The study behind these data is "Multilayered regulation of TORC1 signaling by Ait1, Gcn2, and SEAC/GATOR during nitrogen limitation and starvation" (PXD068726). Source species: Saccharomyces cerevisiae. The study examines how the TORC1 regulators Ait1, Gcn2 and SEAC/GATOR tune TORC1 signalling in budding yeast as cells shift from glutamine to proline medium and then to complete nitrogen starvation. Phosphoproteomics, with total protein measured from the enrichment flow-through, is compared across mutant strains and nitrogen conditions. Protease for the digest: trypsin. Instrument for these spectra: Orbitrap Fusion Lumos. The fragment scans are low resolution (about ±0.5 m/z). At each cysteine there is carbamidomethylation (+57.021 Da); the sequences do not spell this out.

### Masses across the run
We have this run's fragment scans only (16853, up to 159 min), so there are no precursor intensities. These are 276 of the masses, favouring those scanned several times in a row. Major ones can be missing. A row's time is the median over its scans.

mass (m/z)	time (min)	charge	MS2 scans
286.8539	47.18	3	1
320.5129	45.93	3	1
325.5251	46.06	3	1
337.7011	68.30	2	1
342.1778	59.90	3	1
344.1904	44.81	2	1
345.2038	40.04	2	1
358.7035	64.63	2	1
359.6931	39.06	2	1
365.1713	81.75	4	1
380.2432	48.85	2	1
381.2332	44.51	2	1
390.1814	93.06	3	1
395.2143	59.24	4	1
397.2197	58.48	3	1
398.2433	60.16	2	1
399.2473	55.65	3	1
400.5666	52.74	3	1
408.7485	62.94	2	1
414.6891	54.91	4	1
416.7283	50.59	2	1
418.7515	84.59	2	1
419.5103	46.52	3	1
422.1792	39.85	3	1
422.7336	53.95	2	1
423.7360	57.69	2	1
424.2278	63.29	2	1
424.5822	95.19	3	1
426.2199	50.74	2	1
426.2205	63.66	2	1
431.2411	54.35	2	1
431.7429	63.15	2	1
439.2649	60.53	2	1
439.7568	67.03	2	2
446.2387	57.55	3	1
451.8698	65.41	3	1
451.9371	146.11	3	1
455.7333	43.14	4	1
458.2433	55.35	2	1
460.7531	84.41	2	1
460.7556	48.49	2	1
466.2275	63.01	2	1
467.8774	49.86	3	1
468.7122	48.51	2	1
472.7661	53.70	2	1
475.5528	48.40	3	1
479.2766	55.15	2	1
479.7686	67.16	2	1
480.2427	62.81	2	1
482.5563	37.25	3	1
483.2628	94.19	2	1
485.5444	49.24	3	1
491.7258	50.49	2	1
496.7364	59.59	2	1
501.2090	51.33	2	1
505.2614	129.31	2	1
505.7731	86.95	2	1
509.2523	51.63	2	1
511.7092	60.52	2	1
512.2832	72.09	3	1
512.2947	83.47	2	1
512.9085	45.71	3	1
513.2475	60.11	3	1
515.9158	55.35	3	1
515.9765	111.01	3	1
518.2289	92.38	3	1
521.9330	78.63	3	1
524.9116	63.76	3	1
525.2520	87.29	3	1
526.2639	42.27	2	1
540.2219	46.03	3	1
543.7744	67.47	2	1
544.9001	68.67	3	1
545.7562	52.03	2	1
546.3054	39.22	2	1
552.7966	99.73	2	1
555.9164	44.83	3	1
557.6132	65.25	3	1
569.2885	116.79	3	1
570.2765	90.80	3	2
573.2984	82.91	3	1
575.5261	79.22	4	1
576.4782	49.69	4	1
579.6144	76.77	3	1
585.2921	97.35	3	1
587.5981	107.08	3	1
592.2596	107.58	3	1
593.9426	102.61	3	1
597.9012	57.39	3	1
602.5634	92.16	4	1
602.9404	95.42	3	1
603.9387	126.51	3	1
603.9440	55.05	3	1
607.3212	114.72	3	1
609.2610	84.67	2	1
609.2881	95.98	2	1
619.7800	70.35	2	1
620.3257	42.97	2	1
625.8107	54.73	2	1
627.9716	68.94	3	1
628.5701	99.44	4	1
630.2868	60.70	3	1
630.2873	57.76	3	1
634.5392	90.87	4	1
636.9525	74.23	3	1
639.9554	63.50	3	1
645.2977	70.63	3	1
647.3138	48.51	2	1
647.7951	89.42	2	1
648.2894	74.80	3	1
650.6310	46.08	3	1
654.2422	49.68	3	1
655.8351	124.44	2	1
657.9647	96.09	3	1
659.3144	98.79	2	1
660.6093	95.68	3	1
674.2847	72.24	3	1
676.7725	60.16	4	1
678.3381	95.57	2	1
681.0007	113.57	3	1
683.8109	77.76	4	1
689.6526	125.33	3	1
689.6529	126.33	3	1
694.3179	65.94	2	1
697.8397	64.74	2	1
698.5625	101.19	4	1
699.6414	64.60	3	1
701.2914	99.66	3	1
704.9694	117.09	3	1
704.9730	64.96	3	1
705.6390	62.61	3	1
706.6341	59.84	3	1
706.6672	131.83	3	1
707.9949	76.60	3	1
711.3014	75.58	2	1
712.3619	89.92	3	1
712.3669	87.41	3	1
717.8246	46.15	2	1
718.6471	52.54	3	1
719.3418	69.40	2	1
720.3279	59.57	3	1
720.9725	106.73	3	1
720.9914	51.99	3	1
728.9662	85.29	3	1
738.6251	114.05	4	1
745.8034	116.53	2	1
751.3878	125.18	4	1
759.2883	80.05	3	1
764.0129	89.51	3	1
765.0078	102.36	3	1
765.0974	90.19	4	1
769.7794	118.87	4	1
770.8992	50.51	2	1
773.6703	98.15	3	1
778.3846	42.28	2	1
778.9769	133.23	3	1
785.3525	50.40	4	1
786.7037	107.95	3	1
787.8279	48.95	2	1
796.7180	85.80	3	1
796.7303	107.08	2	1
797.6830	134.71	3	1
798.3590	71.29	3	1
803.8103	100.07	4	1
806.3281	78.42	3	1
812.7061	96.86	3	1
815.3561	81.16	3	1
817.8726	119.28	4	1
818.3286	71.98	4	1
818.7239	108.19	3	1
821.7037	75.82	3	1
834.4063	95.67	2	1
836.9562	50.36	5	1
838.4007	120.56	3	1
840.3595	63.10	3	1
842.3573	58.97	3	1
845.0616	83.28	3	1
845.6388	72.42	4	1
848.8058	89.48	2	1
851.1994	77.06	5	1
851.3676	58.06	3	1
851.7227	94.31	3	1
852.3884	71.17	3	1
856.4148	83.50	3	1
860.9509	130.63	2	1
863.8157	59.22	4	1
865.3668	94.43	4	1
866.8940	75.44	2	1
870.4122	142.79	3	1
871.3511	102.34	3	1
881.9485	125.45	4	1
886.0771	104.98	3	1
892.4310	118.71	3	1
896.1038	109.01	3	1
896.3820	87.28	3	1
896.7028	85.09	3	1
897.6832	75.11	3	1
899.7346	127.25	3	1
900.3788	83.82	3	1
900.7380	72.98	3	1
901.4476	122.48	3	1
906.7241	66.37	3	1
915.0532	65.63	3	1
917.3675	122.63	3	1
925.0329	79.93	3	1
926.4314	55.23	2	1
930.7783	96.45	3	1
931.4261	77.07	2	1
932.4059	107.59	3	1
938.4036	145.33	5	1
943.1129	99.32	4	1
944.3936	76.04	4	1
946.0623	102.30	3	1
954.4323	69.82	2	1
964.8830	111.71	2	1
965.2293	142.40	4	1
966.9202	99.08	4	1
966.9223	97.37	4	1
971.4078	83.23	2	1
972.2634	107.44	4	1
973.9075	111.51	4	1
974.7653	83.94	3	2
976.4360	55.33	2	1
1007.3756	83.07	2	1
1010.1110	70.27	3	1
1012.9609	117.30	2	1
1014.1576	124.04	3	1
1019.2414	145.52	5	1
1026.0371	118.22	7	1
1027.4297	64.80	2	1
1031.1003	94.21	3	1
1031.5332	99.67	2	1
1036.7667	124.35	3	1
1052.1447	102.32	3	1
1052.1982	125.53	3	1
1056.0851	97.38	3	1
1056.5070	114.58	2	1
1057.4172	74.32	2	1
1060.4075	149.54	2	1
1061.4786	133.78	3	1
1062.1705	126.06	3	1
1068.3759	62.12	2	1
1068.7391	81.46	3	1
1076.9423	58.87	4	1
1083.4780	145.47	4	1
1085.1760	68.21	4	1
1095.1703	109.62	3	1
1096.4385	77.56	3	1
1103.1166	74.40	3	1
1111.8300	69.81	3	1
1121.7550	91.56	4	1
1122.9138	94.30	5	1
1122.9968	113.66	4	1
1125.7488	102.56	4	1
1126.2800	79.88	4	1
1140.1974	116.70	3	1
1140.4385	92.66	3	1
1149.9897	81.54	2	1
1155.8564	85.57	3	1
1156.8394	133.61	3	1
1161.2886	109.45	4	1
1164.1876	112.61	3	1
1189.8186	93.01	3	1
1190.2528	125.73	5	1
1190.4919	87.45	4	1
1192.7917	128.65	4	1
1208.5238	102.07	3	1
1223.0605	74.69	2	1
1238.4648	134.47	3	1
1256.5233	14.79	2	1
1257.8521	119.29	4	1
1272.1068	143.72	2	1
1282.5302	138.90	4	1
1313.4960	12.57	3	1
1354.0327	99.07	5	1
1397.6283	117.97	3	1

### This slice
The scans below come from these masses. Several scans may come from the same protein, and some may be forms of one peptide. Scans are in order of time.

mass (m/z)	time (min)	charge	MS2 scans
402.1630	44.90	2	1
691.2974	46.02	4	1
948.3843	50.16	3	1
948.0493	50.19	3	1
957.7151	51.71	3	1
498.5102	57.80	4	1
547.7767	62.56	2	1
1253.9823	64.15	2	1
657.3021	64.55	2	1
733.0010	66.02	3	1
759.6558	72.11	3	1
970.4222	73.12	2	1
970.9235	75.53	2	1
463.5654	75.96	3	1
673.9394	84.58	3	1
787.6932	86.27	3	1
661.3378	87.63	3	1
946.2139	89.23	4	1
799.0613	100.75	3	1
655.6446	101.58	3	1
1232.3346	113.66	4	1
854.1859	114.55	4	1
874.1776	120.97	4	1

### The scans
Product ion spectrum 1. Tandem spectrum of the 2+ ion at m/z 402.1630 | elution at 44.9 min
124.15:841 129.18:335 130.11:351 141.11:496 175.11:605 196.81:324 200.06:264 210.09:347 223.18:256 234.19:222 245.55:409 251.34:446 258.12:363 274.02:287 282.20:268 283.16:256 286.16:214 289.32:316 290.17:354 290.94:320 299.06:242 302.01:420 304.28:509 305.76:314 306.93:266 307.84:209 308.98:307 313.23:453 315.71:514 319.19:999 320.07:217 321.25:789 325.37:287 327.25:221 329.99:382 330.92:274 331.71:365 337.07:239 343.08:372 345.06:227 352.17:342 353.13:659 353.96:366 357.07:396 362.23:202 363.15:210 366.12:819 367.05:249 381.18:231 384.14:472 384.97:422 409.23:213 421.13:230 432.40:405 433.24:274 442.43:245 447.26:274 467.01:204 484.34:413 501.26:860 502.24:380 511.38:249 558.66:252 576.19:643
Sequence: unknown

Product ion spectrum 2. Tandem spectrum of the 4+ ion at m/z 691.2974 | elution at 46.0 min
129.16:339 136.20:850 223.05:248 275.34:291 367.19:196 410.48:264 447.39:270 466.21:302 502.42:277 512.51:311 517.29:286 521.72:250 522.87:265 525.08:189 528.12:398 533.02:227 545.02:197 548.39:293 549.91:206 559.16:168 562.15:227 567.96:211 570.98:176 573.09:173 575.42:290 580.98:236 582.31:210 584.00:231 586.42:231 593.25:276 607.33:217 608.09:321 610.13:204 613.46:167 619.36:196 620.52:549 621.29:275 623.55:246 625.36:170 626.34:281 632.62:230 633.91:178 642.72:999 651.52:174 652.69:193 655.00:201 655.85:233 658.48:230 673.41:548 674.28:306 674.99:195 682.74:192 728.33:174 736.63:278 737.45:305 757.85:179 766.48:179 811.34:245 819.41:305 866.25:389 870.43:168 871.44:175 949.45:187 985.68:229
Sequence: KSSYGSSNNDSYGSNNDDSYGSSNKK (confident, 99%)
Protein: Stress protein DDR48 (DDR48, P18899)
Annotation:
y1-H2O	129.16
Imm-Y	136.20
y2	275.34
b4	466.21
y11++	608.09
y6	620.52
y18+++	651.52
b8	811.34
y8	870.43
y9	985.68

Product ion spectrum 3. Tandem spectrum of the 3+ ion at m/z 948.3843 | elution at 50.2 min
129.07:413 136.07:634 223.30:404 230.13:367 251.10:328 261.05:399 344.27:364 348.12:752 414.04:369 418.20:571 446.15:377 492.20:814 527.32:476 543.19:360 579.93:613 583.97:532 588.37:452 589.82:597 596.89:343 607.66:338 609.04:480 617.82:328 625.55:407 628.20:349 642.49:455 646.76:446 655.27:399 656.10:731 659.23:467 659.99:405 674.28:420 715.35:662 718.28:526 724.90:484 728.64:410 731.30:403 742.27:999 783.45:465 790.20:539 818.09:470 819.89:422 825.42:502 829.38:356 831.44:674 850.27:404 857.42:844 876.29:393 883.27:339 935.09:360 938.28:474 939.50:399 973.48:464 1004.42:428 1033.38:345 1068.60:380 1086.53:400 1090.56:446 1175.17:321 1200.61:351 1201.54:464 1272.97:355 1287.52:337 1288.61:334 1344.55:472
Sequence: KKSSYGSSNNDSY[Phospho]GSNNDDSYGSSNK selected as M+1 (tentative, 40%); else KKSSYGSSNNDS[Phospho]YGSNNDDSYGSSNK selected as M+1 (doubtful, 15%); else KKS[Phospho]SYGSSNNDSYGSNNDDSYGSSNK selected as M+1 (doubtful, 10%); else KKSS[Phospho]YGSSNNDSYGSNNDDSYGSSNK selected as M+1 (doubtful, 10%)
Protein: Stress protein DDR48 (DDR48, P18899), if the peptide is right
Annotation (first sequence):
y1-H2O or b2++	129.07
Imm-Y	136.07
y2	261.05
b3	344.27
y3	348.12
y5	492.20
b10++	527.32
y6	655.27
y7	742.27
b8	825.42
y8	857.42
y10	1086.53
y11	1200.61
y12	1287.52
y12 13C	1288.61
y13	1344.55

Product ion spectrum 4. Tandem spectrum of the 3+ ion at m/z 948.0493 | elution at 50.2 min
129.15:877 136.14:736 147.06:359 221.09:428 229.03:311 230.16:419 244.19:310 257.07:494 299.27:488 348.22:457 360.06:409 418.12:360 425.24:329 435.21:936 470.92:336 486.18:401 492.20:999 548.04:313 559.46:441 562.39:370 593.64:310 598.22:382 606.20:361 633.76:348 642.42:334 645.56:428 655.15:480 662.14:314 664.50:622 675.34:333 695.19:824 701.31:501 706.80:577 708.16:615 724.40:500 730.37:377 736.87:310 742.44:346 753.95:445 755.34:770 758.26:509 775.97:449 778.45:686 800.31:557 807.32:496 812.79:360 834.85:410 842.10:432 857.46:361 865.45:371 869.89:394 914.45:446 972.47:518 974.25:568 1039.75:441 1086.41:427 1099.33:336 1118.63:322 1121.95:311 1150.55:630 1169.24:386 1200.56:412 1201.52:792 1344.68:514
Sequence: KKS[Phospho]SYGSSNNDSYGSNNDDSYGSSNK (doubtful, 25%); else KKSS[Phospho]YGSSNNDSYGSNNDDSYGSSNK (doubtful, 25%); else KKSSYGS[Phospho]SNNDSYGSNNDDSYGSSNK (doubtful, 20%); else KKSSYGSS[Phospho]NNDSYGSNNDDSYGSSNK (doubtful, 15%)
Protein: Stress protein DDR48 (DDR48, P18899)
Annotation (first sequence):
b2++ or y1-H2O	129.15
Imm-Y	136.14
y1	147.06
b2	257.07
y3	348.22
y4	435.21
y5	492.20
y6	655.15
y7	742.44
b14++	778.45
y8	857.46
y9	972.47
y10	1086.41
b11-H3PO4	1150.55
y11	1200.56
y13	1344.68

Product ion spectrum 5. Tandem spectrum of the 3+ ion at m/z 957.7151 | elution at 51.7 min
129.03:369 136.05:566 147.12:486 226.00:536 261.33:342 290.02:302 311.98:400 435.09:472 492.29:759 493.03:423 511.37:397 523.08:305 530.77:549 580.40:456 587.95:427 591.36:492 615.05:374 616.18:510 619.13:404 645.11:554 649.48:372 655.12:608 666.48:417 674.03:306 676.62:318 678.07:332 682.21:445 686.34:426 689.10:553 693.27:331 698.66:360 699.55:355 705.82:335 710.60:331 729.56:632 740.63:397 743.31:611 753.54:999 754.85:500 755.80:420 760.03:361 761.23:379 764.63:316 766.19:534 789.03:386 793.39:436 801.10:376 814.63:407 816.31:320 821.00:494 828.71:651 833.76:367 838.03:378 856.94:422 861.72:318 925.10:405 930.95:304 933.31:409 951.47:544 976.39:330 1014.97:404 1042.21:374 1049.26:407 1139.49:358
Sequence: KKS[Phospho]SYGSNNDDSYGSNNDDSYGSSNK selected as M+1 (doubtful, 20%); else KKSS[Phospho]YGSNNDDSYGSNNDDSYGSSNK selected as M+1 (doubtful, 20%); else KKSSYGS[Phospho]NNDDSYGSNNDDSYGSSNK selected as M+1 (doubtful, 15%); else KKSSYGSNNDDS[Phospho]YGSNNDDSYGSSNK selected as M+1 (doubtful, 15%)
Protein: Stress protein DDR48 (DDR48, P18899), if the peptide is right
Annotation (first sequence):
y1-H2O or b2++	129.03
Imm-Y	136.05
y1	147.12
y2	261.33
y4	435.09
y5	492.29
y6	655.12
b14-H3PO4++	743.31
precursor-H3PO4+++	925.10
precursor-H2O+++	951.47

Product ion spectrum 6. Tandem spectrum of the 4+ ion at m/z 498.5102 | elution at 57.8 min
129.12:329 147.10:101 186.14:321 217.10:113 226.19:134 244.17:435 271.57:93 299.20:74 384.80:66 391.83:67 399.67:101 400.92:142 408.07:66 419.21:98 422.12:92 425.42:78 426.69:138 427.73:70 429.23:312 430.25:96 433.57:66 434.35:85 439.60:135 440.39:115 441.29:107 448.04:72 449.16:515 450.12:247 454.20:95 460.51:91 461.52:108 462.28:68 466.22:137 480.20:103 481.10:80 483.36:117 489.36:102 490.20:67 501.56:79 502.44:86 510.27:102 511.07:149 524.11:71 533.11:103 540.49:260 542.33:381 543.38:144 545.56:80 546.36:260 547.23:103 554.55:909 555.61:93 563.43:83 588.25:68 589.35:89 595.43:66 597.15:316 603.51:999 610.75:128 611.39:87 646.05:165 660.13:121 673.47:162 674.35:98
Sequence: RNSNRPGS[Phospho]AANIMIGKPK (fairly confident, 90%); else RNS[Phospho]NRPGSAANIMIGKPK (doubtful, 5%)
Protein: Protein VHS2 (VHS2, P40463)
Annotation (first sequence):
a1 or y1-H2O	129.12
y1	147.10
y2-H2O	226.19
y2	244.17
b7++	391.83
y4	429.23
y4 13C	430.25
b4-H2O	454.20
y5	542.33
y5 13C	543.38
b10++	546.36
b11-H3PO4++	554.55
b11++	603.51
b12++	660.13
y6	673.47

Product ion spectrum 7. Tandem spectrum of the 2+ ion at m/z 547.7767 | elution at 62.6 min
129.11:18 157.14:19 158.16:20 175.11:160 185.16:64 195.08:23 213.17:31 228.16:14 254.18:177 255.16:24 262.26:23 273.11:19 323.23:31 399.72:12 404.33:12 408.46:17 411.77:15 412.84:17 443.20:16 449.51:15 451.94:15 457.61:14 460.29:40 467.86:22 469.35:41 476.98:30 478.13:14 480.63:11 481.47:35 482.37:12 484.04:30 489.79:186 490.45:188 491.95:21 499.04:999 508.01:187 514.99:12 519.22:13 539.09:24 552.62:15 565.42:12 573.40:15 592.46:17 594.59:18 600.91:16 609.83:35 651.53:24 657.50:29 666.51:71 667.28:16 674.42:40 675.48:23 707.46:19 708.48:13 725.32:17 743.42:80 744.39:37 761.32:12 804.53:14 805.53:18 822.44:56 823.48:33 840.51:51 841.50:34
Sequence: unknown

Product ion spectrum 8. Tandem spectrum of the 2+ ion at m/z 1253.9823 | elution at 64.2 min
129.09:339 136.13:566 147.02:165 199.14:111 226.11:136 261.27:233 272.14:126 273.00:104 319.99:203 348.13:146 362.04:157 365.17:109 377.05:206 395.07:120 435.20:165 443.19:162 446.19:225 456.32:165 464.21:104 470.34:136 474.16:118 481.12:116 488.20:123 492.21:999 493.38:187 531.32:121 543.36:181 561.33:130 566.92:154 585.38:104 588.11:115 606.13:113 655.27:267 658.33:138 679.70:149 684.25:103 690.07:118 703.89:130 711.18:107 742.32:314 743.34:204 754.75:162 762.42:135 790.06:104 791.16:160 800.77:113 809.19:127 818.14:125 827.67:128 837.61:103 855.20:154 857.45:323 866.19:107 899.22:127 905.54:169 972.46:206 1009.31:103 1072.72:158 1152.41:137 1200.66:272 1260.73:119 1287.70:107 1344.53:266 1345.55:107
Sequence: YGSSSNDDSYGSSNNDDSYGSSNK (confident, 98%)
Protein: Stress protein DDR48 (DDR48, P18899)
Annotation:
y1-H2O	129.09
y1	147.02
y2	261.27
y3	348.13
b4-H2O	377.05
b4	395.07
y4	435.20
b5-H2O	464.21
y5-H2O	474.16
y5	492.21
y5 13C	493.38
y6	655.27
b7	711.18
y7	742.32
b8-NH3	809.19
y8	857.45
y9	972.46
y11	1200.66
y12	1287.70

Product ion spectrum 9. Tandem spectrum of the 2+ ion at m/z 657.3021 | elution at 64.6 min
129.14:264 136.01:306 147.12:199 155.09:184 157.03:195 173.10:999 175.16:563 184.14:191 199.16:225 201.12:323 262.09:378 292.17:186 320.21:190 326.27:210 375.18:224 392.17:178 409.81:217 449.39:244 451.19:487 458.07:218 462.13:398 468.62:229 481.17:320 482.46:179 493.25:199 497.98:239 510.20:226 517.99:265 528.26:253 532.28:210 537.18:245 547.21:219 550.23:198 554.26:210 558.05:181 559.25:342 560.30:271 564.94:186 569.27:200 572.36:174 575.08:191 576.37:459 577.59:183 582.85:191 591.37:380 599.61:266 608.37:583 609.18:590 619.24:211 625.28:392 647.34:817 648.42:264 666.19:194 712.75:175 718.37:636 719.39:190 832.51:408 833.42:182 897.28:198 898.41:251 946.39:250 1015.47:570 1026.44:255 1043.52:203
Sequence: TVS[Phospho]NNAANSLSR (fairly confident, 95%)
Protein: Protein VHS2 (VHS2, P40463)
Annotation:
y1-H2O	157.03
a2	173.10
y1	175.16
b2	201.12
y2	262.09
y3	375.18
y4	462.13
b6-H3PO4	569.27
y5	576.37
precursor-H3PO4++	608.37
y6	647.34
y7	718.37
y7 13C	719.39
y8	832.51
y8 13C	833.42
y9	946.39
y10-H3PO4	1015.47

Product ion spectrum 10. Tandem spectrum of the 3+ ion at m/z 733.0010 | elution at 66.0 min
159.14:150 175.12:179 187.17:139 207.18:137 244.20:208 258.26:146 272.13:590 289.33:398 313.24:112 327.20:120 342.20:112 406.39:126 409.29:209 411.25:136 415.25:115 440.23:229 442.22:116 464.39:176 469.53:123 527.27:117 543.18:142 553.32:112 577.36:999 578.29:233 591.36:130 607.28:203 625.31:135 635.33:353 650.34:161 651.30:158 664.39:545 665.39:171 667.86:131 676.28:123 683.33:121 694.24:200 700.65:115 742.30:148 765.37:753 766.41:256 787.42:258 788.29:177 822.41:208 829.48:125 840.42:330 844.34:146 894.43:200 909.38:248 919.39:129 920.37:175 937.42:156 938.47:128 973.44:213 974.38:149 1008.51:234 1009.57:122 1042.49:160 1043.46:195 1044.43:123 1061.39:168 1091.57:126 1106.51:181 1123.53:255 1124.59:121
Sequence: TRS[Phospho]LSSQSFDNETSPAHPR (fairly confident, 85%); else TRSLS[Phospho]SQSFDNETSPAHPR (doubtful, 10%)
Protein: Protein VHS2 (VHS2, P40463)
Annotation (first sequence):
y1	175.12
b2	258.26
y2	272.13
y5++	289.33
b5++	313.24
b3-H3PO4	327.20
y3	409.29
b8-H3PO4++	415.25
b4-H3PO4	440.23
b8++	464.39
b5-H3PO4	527.27
y5	577.36
y5 13C	578.29
b5-H2O	607.28
b5	625.31
y11++	635.33
y6	664.39
y6 13C	665.39
b12-H3PO4++	667.86
precursor-H3PO4+++	700.65
y7	765.37
y7 13C	766.41
b7-H2O	822.41
b8-H3PO4	829.48
b7	840.42
y8	894.43
b8-H2O	909.38
y9	1008.51
y9 13C	1009.57
b10-H3PO4	1091.57
y10-NH3	1106.51
y10	1123.53
y10 13C	1124.59

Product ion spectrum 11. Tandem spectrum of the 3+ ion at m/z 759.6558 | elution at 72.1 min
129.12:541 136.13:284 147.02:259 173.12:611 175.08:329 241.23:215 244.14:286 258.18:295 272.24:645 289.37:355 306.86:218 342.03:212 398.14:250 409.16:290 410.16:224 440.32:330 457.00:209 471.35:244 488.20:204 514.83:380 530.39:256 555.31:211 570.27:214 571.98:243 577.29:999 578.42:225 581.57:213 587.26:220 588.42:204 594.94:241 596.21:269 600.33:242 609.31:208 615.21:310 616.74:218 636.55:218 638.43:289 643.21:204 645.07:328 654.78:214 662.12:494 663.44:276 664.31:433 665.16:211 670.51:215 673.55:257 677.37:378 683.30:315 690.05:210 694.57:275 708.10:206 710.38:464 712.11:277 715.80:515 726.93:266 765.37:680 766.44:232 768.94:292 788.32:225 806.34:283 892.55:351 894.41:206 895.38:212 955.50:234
Sequence: TRS[Phospho]LSSQS[Phospho]FDNETSPAHPR (doubtful, 30%); else TRSLS[Phospho]SQS[Phospho]FDNETSPAHPR (doubtful, 20%); else TRSLSS[Phospho]QS[Phospho]FDNETSPAHPR (doubtful, 10%); else TRS[Phospho]LSS[Phospho]QSFDNETSPAHPR (doubtful, 10%)
Protein: Protein VHS2 (VHS2, P40463), if the peptide is right
Annotation (first sequence):
y1	175.08
b2	258.18
y2	272.24
y5++	289.37
y3	409.16
b4-H3PO4	440.32
y5	577.29
y5 13C	578.42
b11-H3PO4++	643.21
y6	664.31
y6 13C	665.16
y12-H3PO4++	670.51
b11-H2O++	683.30
precursor-H3PO4+++	726.93
y7	765.37
y7 13C	766.44
y8	894.41

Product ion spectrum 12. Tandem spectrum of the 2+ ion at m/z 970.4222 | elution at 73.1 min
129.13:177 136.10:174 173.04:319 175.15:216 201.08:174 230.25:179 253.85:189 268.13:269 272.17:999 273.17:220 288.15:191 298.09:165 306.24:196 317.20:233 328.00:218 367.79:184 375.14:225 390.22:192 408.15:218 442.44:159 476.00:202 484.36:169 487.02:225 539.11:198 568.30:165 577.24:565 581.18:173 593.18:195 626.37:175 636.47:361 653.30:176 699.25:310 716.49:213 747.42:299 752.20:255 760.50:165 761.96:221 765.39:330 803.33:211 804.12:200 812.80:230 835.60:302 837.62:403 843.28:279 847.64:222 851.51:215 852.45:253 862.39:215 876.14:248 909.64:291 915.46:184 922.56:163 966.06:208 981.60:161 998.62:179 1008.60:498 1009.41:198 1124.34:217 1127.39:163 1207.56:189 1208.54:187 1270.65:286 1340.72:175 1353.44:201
Relative to scan 10, the neutral mass is about 257.15 Da lighter. The peaks in common include that scan's y1, y2, y5, y7 and y9.
Sequence: SLSSQS[Phospho]FDNETSPAHPR (leaning, 70%); else SLSS[Phospho]QSFDNETSPAHPR (doubtful, 15%); else SLS[Phospho]SQSFDNETSPAHPR (doubtful, 5%)
Protein: Protein VHS2 (VHS2, P40463)
Annotation (first sequence):
a2	173.04
y1	175.15
b2	201.08
y2	272.17
b3	288.15
b4	375.14
y5	577.24
b6-NH3	653.30
y7-H2O	747.42
y7	765.39
y9	1008.60
y9 13C	1009.41
y11	1270.65

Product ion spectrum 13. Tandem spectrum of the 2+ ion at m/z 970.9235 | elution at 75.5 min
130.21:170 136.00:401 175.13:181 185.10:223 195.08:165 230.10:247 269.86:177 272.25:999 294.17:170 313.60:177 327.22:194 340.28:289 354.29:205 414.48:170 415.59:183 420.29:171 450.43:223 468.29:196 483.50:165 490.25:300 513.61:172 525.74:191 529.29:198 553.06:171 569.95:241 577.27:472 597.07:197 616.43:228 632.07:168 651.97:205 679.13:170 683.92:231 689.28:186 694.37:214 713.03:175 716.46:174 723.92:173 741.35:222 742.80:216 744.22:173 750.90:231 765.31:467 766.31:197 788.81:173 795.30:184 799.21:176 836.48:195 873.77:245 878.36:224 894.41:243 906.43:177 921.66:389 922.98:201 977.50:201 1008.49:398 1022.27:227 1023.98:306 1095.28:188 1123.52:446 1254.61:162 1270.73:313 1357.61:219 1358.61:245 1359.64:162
Sequence: S[Phospho]LSSQSFDNETSPAHPR selected as M+1 (tentative, 40%); else SLS[Phospho]SQSFDNETSPAHPR selected as M+1 (doubtful, 35%); else SLSS[Phospho]QSFDNETSPAHPR selected as M+1 (doubtful, 20%)
Protein: Protein VHS2 (VHS2, P40463)
Annotation (first sequence):
y1	175.13
y2	272.25
y5	577.27
y7	765.31
y7 13C	766.31
b7-H2O	799.21
y8	894.41
precursor-H3PO4++	921.66
y9	1008.49
y10	1123.52
y11	1270.73
y12	1357.61

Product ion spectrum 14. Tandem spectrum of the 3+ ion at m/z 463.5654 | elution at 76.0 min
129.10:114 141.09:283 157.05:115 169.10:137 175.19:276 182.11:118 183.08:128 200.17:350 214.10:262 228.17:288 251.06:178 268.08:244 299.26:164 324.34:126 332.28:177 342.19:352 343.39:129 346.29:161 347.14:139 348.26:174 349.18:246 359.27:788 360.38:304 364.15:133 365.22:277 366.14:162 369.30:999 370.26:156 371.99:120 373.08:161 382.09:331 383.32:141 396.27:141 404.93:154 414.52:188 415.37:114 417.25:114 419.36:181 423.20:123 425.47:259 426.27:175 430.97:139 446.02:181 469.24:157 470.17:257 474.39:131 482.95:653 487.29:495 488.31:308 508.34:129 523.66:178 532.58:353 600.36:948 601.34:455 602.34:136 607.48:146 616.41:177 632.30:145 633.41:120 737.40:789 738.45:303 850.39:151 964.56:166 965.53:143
Sequence: SS[Phospho]AVNLHLQPSR (leaning, 65%); else S[Phospho]SAVNLHLQPSR (doubtful, 30%)
Protein: Protein VHS2 (VHS2, P40463)
Annotation (first sequence):
b2-H3PO4 or y1-H2O	157.05
y1	175.19
b3-H3PO4	228.17
y3-NH3	342.19
b7-H3PO4++	346.29
y3	359.27
y6++	369.30
precursor-H3PO4+++	430.97
y8++	482.95
y4	487.29
y9++	532.58
y5	600.36
y5 13C	601.34
y6	737.40
y6 13C	738.45
y8	964.56

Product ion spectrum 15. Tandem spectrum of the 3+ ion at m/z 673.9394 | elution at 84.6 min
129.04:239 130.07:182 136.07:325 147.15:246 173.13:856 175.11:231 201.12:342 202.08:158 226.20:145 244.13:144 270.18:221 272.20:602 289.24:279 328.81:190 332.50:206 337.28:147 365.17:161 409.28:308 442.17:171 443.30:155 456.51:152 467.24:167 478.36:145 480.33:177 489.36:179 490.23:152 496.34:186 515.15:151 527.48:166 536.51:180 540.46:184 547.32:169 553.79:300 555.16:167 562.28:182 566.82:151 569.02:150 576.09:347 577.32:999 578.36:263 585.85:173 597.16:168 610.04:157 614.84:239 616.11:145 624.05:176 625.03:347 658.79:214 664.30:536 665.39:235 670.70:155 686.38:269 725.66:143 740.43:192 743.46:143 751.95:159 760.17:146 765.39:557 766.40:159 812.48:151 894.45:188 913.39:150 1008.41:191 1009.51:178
Sequence: SLS[Phospho]SQS[Phospho]FDNETSPAHPR (tentative, 40%); else SLS[Phospho]S[Phospho]QSFDNETSPAHPR (doubtful, 25%); else SLSS[Phospho]QS[Phospho]FDNETSPAHPR (doubtful, 25%)
Protein: Protein VHS2 (VHS2, P40463)
Annotation (first sequence):
a2	173.13
y1	175.11
b2	201.12
b3-H3PO4	270.18
y2	272.20
y5++	289.24
y3	409.28
y4	480.33
y10++	562.28
y5	577.32
y5 13C	578.36
y6	664.30
y6 13C	665.39
y7	765.39
y7 13C	766.40
y8	894.45
y9	1008.41

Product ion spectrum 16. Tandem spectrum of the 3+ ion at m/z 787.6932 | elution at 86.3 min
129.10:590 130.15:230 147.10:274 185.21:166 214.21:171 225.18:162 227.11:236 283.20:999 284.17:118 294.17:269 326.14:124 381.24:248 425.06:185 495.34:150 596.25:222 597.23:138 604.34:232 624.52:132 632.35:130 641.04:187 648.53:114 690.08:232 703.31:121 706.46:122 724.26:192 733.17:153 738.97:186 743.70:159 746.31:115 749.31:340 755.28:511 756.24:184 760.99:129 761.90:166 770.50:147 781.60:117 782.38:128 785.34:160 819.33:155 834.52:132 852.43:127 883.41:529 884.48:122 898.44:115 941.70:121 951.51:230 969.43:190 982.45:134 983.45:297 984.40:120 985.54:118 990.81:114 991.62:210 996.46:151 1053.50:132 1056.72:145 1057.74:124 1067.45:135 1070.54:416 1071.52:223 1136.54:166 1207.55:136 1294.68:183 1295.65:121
Sequence: RGSPS[Phospho]FGNLASHSMQQTNSFK (fairly confident, 85%); else RGS[Phospho]PSFGNLASHSMQQTNSFK (doubtful, 15%)
Protein: Serine/threonine-protein kinase RIM15 (RIM15, P43565)
Annotation (first sequence):
a1 or y1-H2O	129.10
y1	147.10
b2	214.21
b5++	283.20
y2	294.17
y3	381.24
y4	495.34
y5	596.25
y10++	604.34
b13-H3PO4++	641.04
b13++ or b19+++	690.08
y6	724.26
b14-H2O++	746.31
b15-H3PO4++	770.50
b8-H3PO4	785.34
b15++	819.33
b16-H3PO4++	834.52
y7	852.43
b16++ or b8	883.41
b9-H3PO4	898.44
y8	983.45
y8 13C	984.40
b18++	990.81
b9	996.46
y9-NH3	1053.50
b10	1067.45
y9	1070.54
y9 13C	1071.52
y10	1207.55
y11	1294.68
y11 13C	1295.65

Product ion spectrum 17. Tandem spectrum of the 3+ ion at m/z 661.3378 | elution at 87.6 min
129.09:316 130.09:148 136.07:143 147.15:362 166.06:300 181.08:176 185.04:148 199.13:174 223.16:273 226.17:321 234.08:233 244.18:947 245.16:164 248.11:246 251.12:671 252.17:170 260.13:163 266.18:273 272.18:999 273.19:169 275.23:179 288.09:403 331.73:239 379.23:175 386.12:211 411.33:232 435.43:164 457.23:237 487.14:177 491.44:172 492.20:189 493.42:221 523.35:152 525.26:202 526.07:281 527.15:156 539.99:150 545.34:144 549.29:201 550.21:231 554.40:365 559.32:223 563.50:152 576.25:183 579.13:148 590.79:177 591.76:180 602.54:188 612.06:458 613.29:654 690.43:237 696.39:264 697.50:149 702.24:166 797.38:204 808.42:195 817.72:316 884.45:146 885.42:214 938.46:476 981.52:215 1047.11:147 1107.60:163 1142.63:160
Sequence: IHKPTISGS[Phospho]PSTFGTFPK (fairly confident, 90%); else IHKPTIS[Phospho]GSPSTFGTFPK (doubtful, 5%)
Protein: Serine/threonine-protein kinase RIM15 (RIM15, P43565)
Annotation (first sequence):
y1-H2O	129.09
y1	147.15
a2	223.16
y2-H2O	226.17
y2	244.18
b2	251.12
y5++	275.23
b3	379.23
y9++	491.44
y4 or b9-H2O++	492.20
y5	549.29
y11-H3PO4++	554.40
b5-H2O	559.32
b6	690.43
y6	696.39
y6 13C	697.50
y7	797.38
y16-H3PO4++	817.72
y8	884.45
y9	981.52
y11-H3PO4	1107.60

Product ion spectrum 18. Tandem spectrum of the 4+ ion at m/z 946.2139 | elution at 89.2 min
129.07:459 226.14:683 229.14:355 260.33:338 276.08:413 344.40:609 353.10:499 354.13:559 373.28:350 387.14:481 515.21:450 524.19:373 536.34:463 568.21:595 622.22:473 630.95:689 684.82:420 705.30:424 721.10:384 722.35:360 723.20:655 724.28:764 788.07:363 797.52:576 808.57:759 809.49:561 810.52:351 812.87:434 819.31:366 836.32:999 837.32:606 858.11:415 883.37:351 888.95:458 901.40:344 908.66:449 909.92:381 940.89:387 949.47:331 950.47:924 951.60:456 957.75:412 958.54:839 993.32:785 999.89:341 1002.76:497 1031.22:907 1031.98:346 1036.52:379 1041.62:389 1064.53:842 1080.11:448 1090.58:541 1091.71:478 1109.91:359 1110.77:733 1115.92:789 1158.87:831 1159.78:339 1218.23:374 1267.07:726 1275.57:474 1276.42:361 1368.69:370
Sequence: RYSNTTINNANGGTSAGSTTGAALSRS[Phospho]PSNQQYLLK selected as M+1 (leaning, 70%); else RYSNTTINNANGGTSAGSTTGAALS[Phospho]RSPSNQQYLLK selected as M+1 (doubtful, 25%)
Protein: Protein VHS2 (VHS2, P40463)
Annotation (first sequence):
a1 or y1-H2O	129.07
y2	260.33
y3	373.28
y4	536.34
b10++	568.21
b5	622.22
b6	723.20
b7	836.32
b7 13C	837.32
b8	950.47
b8 13C	951.60
y8	993.32
b9	1064.53
y20++	1080.11
y9	1090.58
y21++	1115.92
y22++	1158.87
y25++	1267.07

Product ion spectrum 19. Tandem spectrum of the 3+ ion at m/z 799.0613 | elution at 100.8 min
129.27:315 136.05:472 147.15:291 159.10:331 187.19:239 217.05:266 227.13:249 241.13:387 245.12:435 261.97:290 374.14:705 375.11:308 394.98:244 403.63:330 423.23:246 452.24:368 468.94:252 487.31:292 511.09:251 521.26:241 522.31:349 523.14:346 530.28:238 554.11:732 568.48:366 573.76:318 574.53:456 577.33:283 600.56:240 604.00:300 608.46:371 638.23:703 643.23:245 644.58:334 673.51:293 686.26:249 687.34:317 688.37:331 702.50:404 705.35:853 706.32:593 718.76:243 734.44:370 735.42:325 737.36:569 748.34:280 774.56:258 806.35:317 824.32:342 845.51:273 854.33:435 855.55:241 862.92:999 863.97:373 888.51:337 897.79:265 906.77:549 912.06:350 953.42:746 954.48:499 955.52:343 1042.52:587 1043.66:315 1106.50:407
Sequence: HGINTDVSELSAANLS[Phospho]PPLNHK selected as M+1 (fairly confident, 95%)
Protein: Serine/threonine-protein kinase RIM15 (RIM15, P43565)
Annotation:
y1	147.15
b11++	577.33
b12-H2O++	604.00
y5	608.46
b6	638.23
y6-H2O	687.34
y6	705.35
b7	737.36
y7-H3PO4	774.56
b8-H2O	806.35
b8	824.32
b16++	845.51
b9	953.42
b9 13C	954.48

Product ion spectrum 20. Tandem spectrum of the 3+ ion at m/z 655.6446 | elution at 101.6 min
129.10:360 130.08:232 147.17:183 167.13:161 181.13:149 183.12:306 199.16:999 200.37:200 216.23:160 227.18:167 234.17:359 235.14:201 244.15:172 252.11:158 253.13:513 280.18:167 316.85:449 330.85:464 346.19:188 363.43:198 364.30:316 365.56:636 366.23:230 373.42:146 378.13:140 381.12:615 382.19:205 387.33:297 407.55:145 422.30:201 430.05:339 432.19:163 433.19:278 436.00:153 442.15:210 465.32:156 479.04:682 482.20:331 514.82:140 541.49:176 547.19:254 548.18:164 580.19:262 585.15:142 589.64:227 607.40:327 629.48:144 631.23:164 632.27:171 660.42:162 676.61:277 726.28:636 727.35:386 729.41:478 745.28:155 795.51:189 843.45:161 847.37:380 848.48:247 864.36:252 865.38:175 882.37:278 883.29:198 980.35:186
Sequence: LIHDKS[Phospho]PISS[Phospho]PFTFSK selected as M+1 (fairly confident, 85%); else LIHDKS[Phospho]PIS[Phospho]SPFTFSK selected as M+1 (doubtful, 15%)
Protein: Serine/threonine-protein kinase RIM15 (RIM15, P43565)
Annotation (first sequence):
y1-H2O	129.10
y1	147.17
a2	199.16
b2	227.18
y2	234.17
b3-H2O	346.19
b3	364.30
y3	381.12
y3 13C	382.19
b7-H3PO4++	387.33
b4	479.04
y4	482.20
y14+++	580.19
b5	607.40
y6	726.28
y6 13C	727.35
y8-H3PO4	882.37
y8-H3PO4 13C	883.29
y8	980.35

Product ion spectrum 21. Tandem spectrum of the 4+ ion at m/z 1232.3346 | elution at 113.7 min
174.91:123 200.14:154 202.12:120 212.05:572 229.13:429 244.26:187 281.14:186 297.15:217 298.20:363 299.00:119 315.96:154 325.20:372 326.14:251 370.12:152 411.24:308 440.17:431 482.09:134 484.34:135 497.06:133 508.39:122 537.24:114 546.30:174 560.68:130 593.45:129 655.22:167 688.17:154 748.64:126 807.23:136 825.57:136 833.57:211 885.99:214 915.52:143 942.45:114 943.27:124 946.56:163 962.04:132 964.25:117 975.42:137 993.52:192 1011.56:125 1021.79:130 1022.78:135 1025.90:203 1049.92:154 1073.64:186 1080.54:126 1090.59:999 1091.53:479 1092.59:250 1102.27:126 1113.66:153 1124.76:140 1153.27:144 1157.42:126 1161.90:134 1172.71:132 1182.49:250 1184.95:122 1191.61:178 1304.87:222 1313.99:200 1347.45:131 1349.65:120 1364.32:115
Sequence: none found

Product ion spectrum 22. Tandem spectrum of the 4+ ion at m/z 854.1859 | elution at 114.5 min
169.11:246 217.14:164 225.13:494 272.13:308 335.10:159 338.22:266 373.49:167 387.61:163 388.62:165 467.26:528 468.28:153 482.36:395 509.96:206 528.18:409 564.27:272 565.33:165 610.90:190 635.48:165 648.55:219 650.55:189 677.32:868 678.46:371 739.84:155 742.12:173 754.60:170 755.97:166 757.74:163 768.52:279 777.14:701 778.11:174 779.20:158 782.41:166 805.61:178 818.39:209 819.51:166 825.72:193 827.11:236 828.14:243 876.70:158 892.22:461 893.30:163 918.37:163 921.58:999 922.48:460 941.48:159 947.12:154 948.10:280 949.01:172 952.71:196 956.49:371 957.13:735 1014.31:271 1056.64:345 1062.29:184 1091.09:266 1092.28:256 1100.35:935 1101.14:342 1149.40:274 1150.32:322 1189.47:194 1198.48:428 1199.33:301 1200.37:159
Sequence: SHLEPIPFPVSSIEETPTANDIRHPS[Phospho]PLPR (confident, 98%)
Protein: Serine/threonine-protein kinase RIM15 (RIM15, P43565)
Annotation:
b2	225.13
y2	272.13
b3	338.22
b4	467.26
b4 13C	468.28
y4	482.36
b9++	509.96
b5	564.27
b6	677.32
b6 13C	678.46
y15++	876.70
y16-H3PO4++	892.22
b8	921.58
b8 13C	922.48
y17-H3PO4++	956.49
y19-H3PO4++	1056.64
y18++	1062.29
y20-H3PO4++	1100.35
y21++	1198.48

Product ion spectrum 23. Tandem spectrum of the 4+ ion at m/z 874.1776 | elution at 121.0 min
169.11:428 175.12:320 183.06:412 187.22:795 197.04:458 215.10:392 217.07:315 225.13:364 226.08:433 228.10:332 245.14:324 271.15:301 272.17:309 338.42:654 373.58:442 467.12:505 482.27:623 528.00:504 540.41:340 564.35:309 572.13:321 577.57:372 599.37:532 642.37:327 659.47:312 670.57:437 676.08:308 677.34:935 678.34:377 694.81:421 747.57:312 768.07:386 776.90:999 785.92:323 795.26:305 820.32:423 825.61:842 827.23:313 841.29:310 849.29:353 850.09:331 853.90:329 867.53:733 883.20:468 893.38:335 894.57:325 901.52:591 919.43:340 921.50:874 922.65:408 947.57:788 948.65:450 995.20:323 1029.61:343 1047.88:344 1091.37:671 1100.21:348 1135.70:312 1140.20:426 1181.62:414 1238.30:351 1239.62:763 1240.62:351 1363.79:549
Relative to scan 22, this peptide measures about 79.97 Da heavier. Shared peaks include scan 22's b2, b4, b5, b6, b8, y2 and y4.
Sequence: SHLEPIPFPVSSIEET[Phospho]PTANDIRHPS[Phospho]PLPR (tentative, 60%); else SHLEPIPFPVSS[Phospho]IEETPTANDIRHPS[Phospho]PLPR (doubtful, 25%); else SHLEPIPFPVSSIEETPT[Phospho]ANDIRHPS[Phospho]PLPR (doubtful, 5%)
Protein: Serine/threonine-protein kinase RIM15 (RIM15, P43565)
Annotation (first sequence):
y1	175.12
a2	197.04
b2	225.13
y2	272.17
b4	467.12
y4	482.27
b5	564.35
b6	677.34
b6 13C	678.34
y7	883.20
b8	921.50

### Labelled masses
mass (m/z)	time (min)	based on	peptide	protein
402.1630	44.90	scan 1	unknown	-
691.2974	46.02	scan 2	KSSYGSSNNDSYGSNNDDSYGSSNKK	DDR48
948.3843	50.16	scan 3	KKSSYGSSNNDSY[Phospho]GSNNDDSYGSSNK selected as M+1 (only a guess)	DDR48, if the peptide is right
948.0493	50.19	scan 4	KKS[Phospho]SYGSSNNDSYGSNNDDSYGSSNK (site uncertain)	DDR48
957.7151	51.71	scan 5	KKS[Phospho]SYGSNNDDSYGSNNDDSYGSSNK selected as M+1 (only a guess)	DDR48, if the peptide is right
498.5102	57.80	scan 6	RNSNRPGS[Phospho]AANIMIGKPK (site uncertain)	VHS2
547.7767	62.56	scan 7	unknown	-
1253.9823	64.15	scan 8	YGSSSNDDSYGSSNNDDSYGSSNK	DDR48
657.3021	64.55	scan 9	TVS[Phospho]NNAANSLSR	VHS2
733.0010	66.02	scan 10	TRS[Phospho]LSSQSFDNETSPAHPR (site uncertain)	VHS2
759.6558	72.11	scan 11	TRS[Phospho]LSSQS[Phospho]FDNETSPAHPR (only a guess)	VHS2, if the peptide is right
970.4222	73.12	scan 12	SLSSQS[Phospho]FDNETSPAHPR (site uncertain)	VHS2
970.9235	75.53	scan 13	S[Phospho]LSSQSFDNETSPAHPR selected as M+1 (site uncertain)	VHS2
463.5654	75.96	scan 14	SS[Phospho]AVNLHLQPSR (site uncertain)	VHS2
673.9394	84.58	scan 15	SLS[Phospho]SQS[Phospho]FDNETSPAHPR (site uncertain)	VHS2
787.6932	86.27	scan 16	RGSPS[Phospho]FGNLASHSMQQTNSFK (site uncertain)	RIM15
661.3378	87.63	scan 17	IHKPTISGS[Phospho]PSTFGTFPK (site uncertain)	RIM15
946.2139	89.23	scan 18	RYSNTTINNANGGTSAGSTTGAALSRS[Phospho]PSNQQYLLK selected as M+1 (site uncertain)	VHS2
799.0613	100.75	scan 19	HGINTDVSELSAANLS[Phospho]PPLNHK selected as M+1	RIM15
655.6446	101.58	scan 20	LIHDKS[Phospho]PISS[Phospho]PFTFSK selected as M+1 (site uncertain)	RIM15
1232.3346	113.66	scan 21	unknown	-
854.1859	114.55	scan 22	SHLEPIPFPVSSIEETPTANDIRHPS[Phospho]PLPR	RIM15
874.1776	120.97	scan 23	SHLEPIPFPVSSIEET[Phospho]PTANDIRHPS[Phospho]PLPR (site uncertain)	RIM15

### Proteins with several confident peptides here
- Scans 2, 4 and 8: 3 peptides of Stress protein DDR48 (DDR48, P18899). These scans cover residues 284-307 and 334-360 of its 430 residues. Scans 3 and 5 may belong here too.
- Scans 6, 9, 10, 12, 13, 14, 15 and 18: 6 peptides of Protein VHS2 (VHS2, P40463). These scans cover residues 51-62, 87-98, 170-188, 275-310 and 323-340 of its 436 residues. Scan 11 may belong here too.
- Scans 16, 17, 19, 20, 22 and 23: 5 peptides of Serine/threonine-protein kinase RIM15 (RIM15, P43565). These scans cover residues 515-544, 707-743, 1308-1329 and 1494-1511 of its 1770 residues.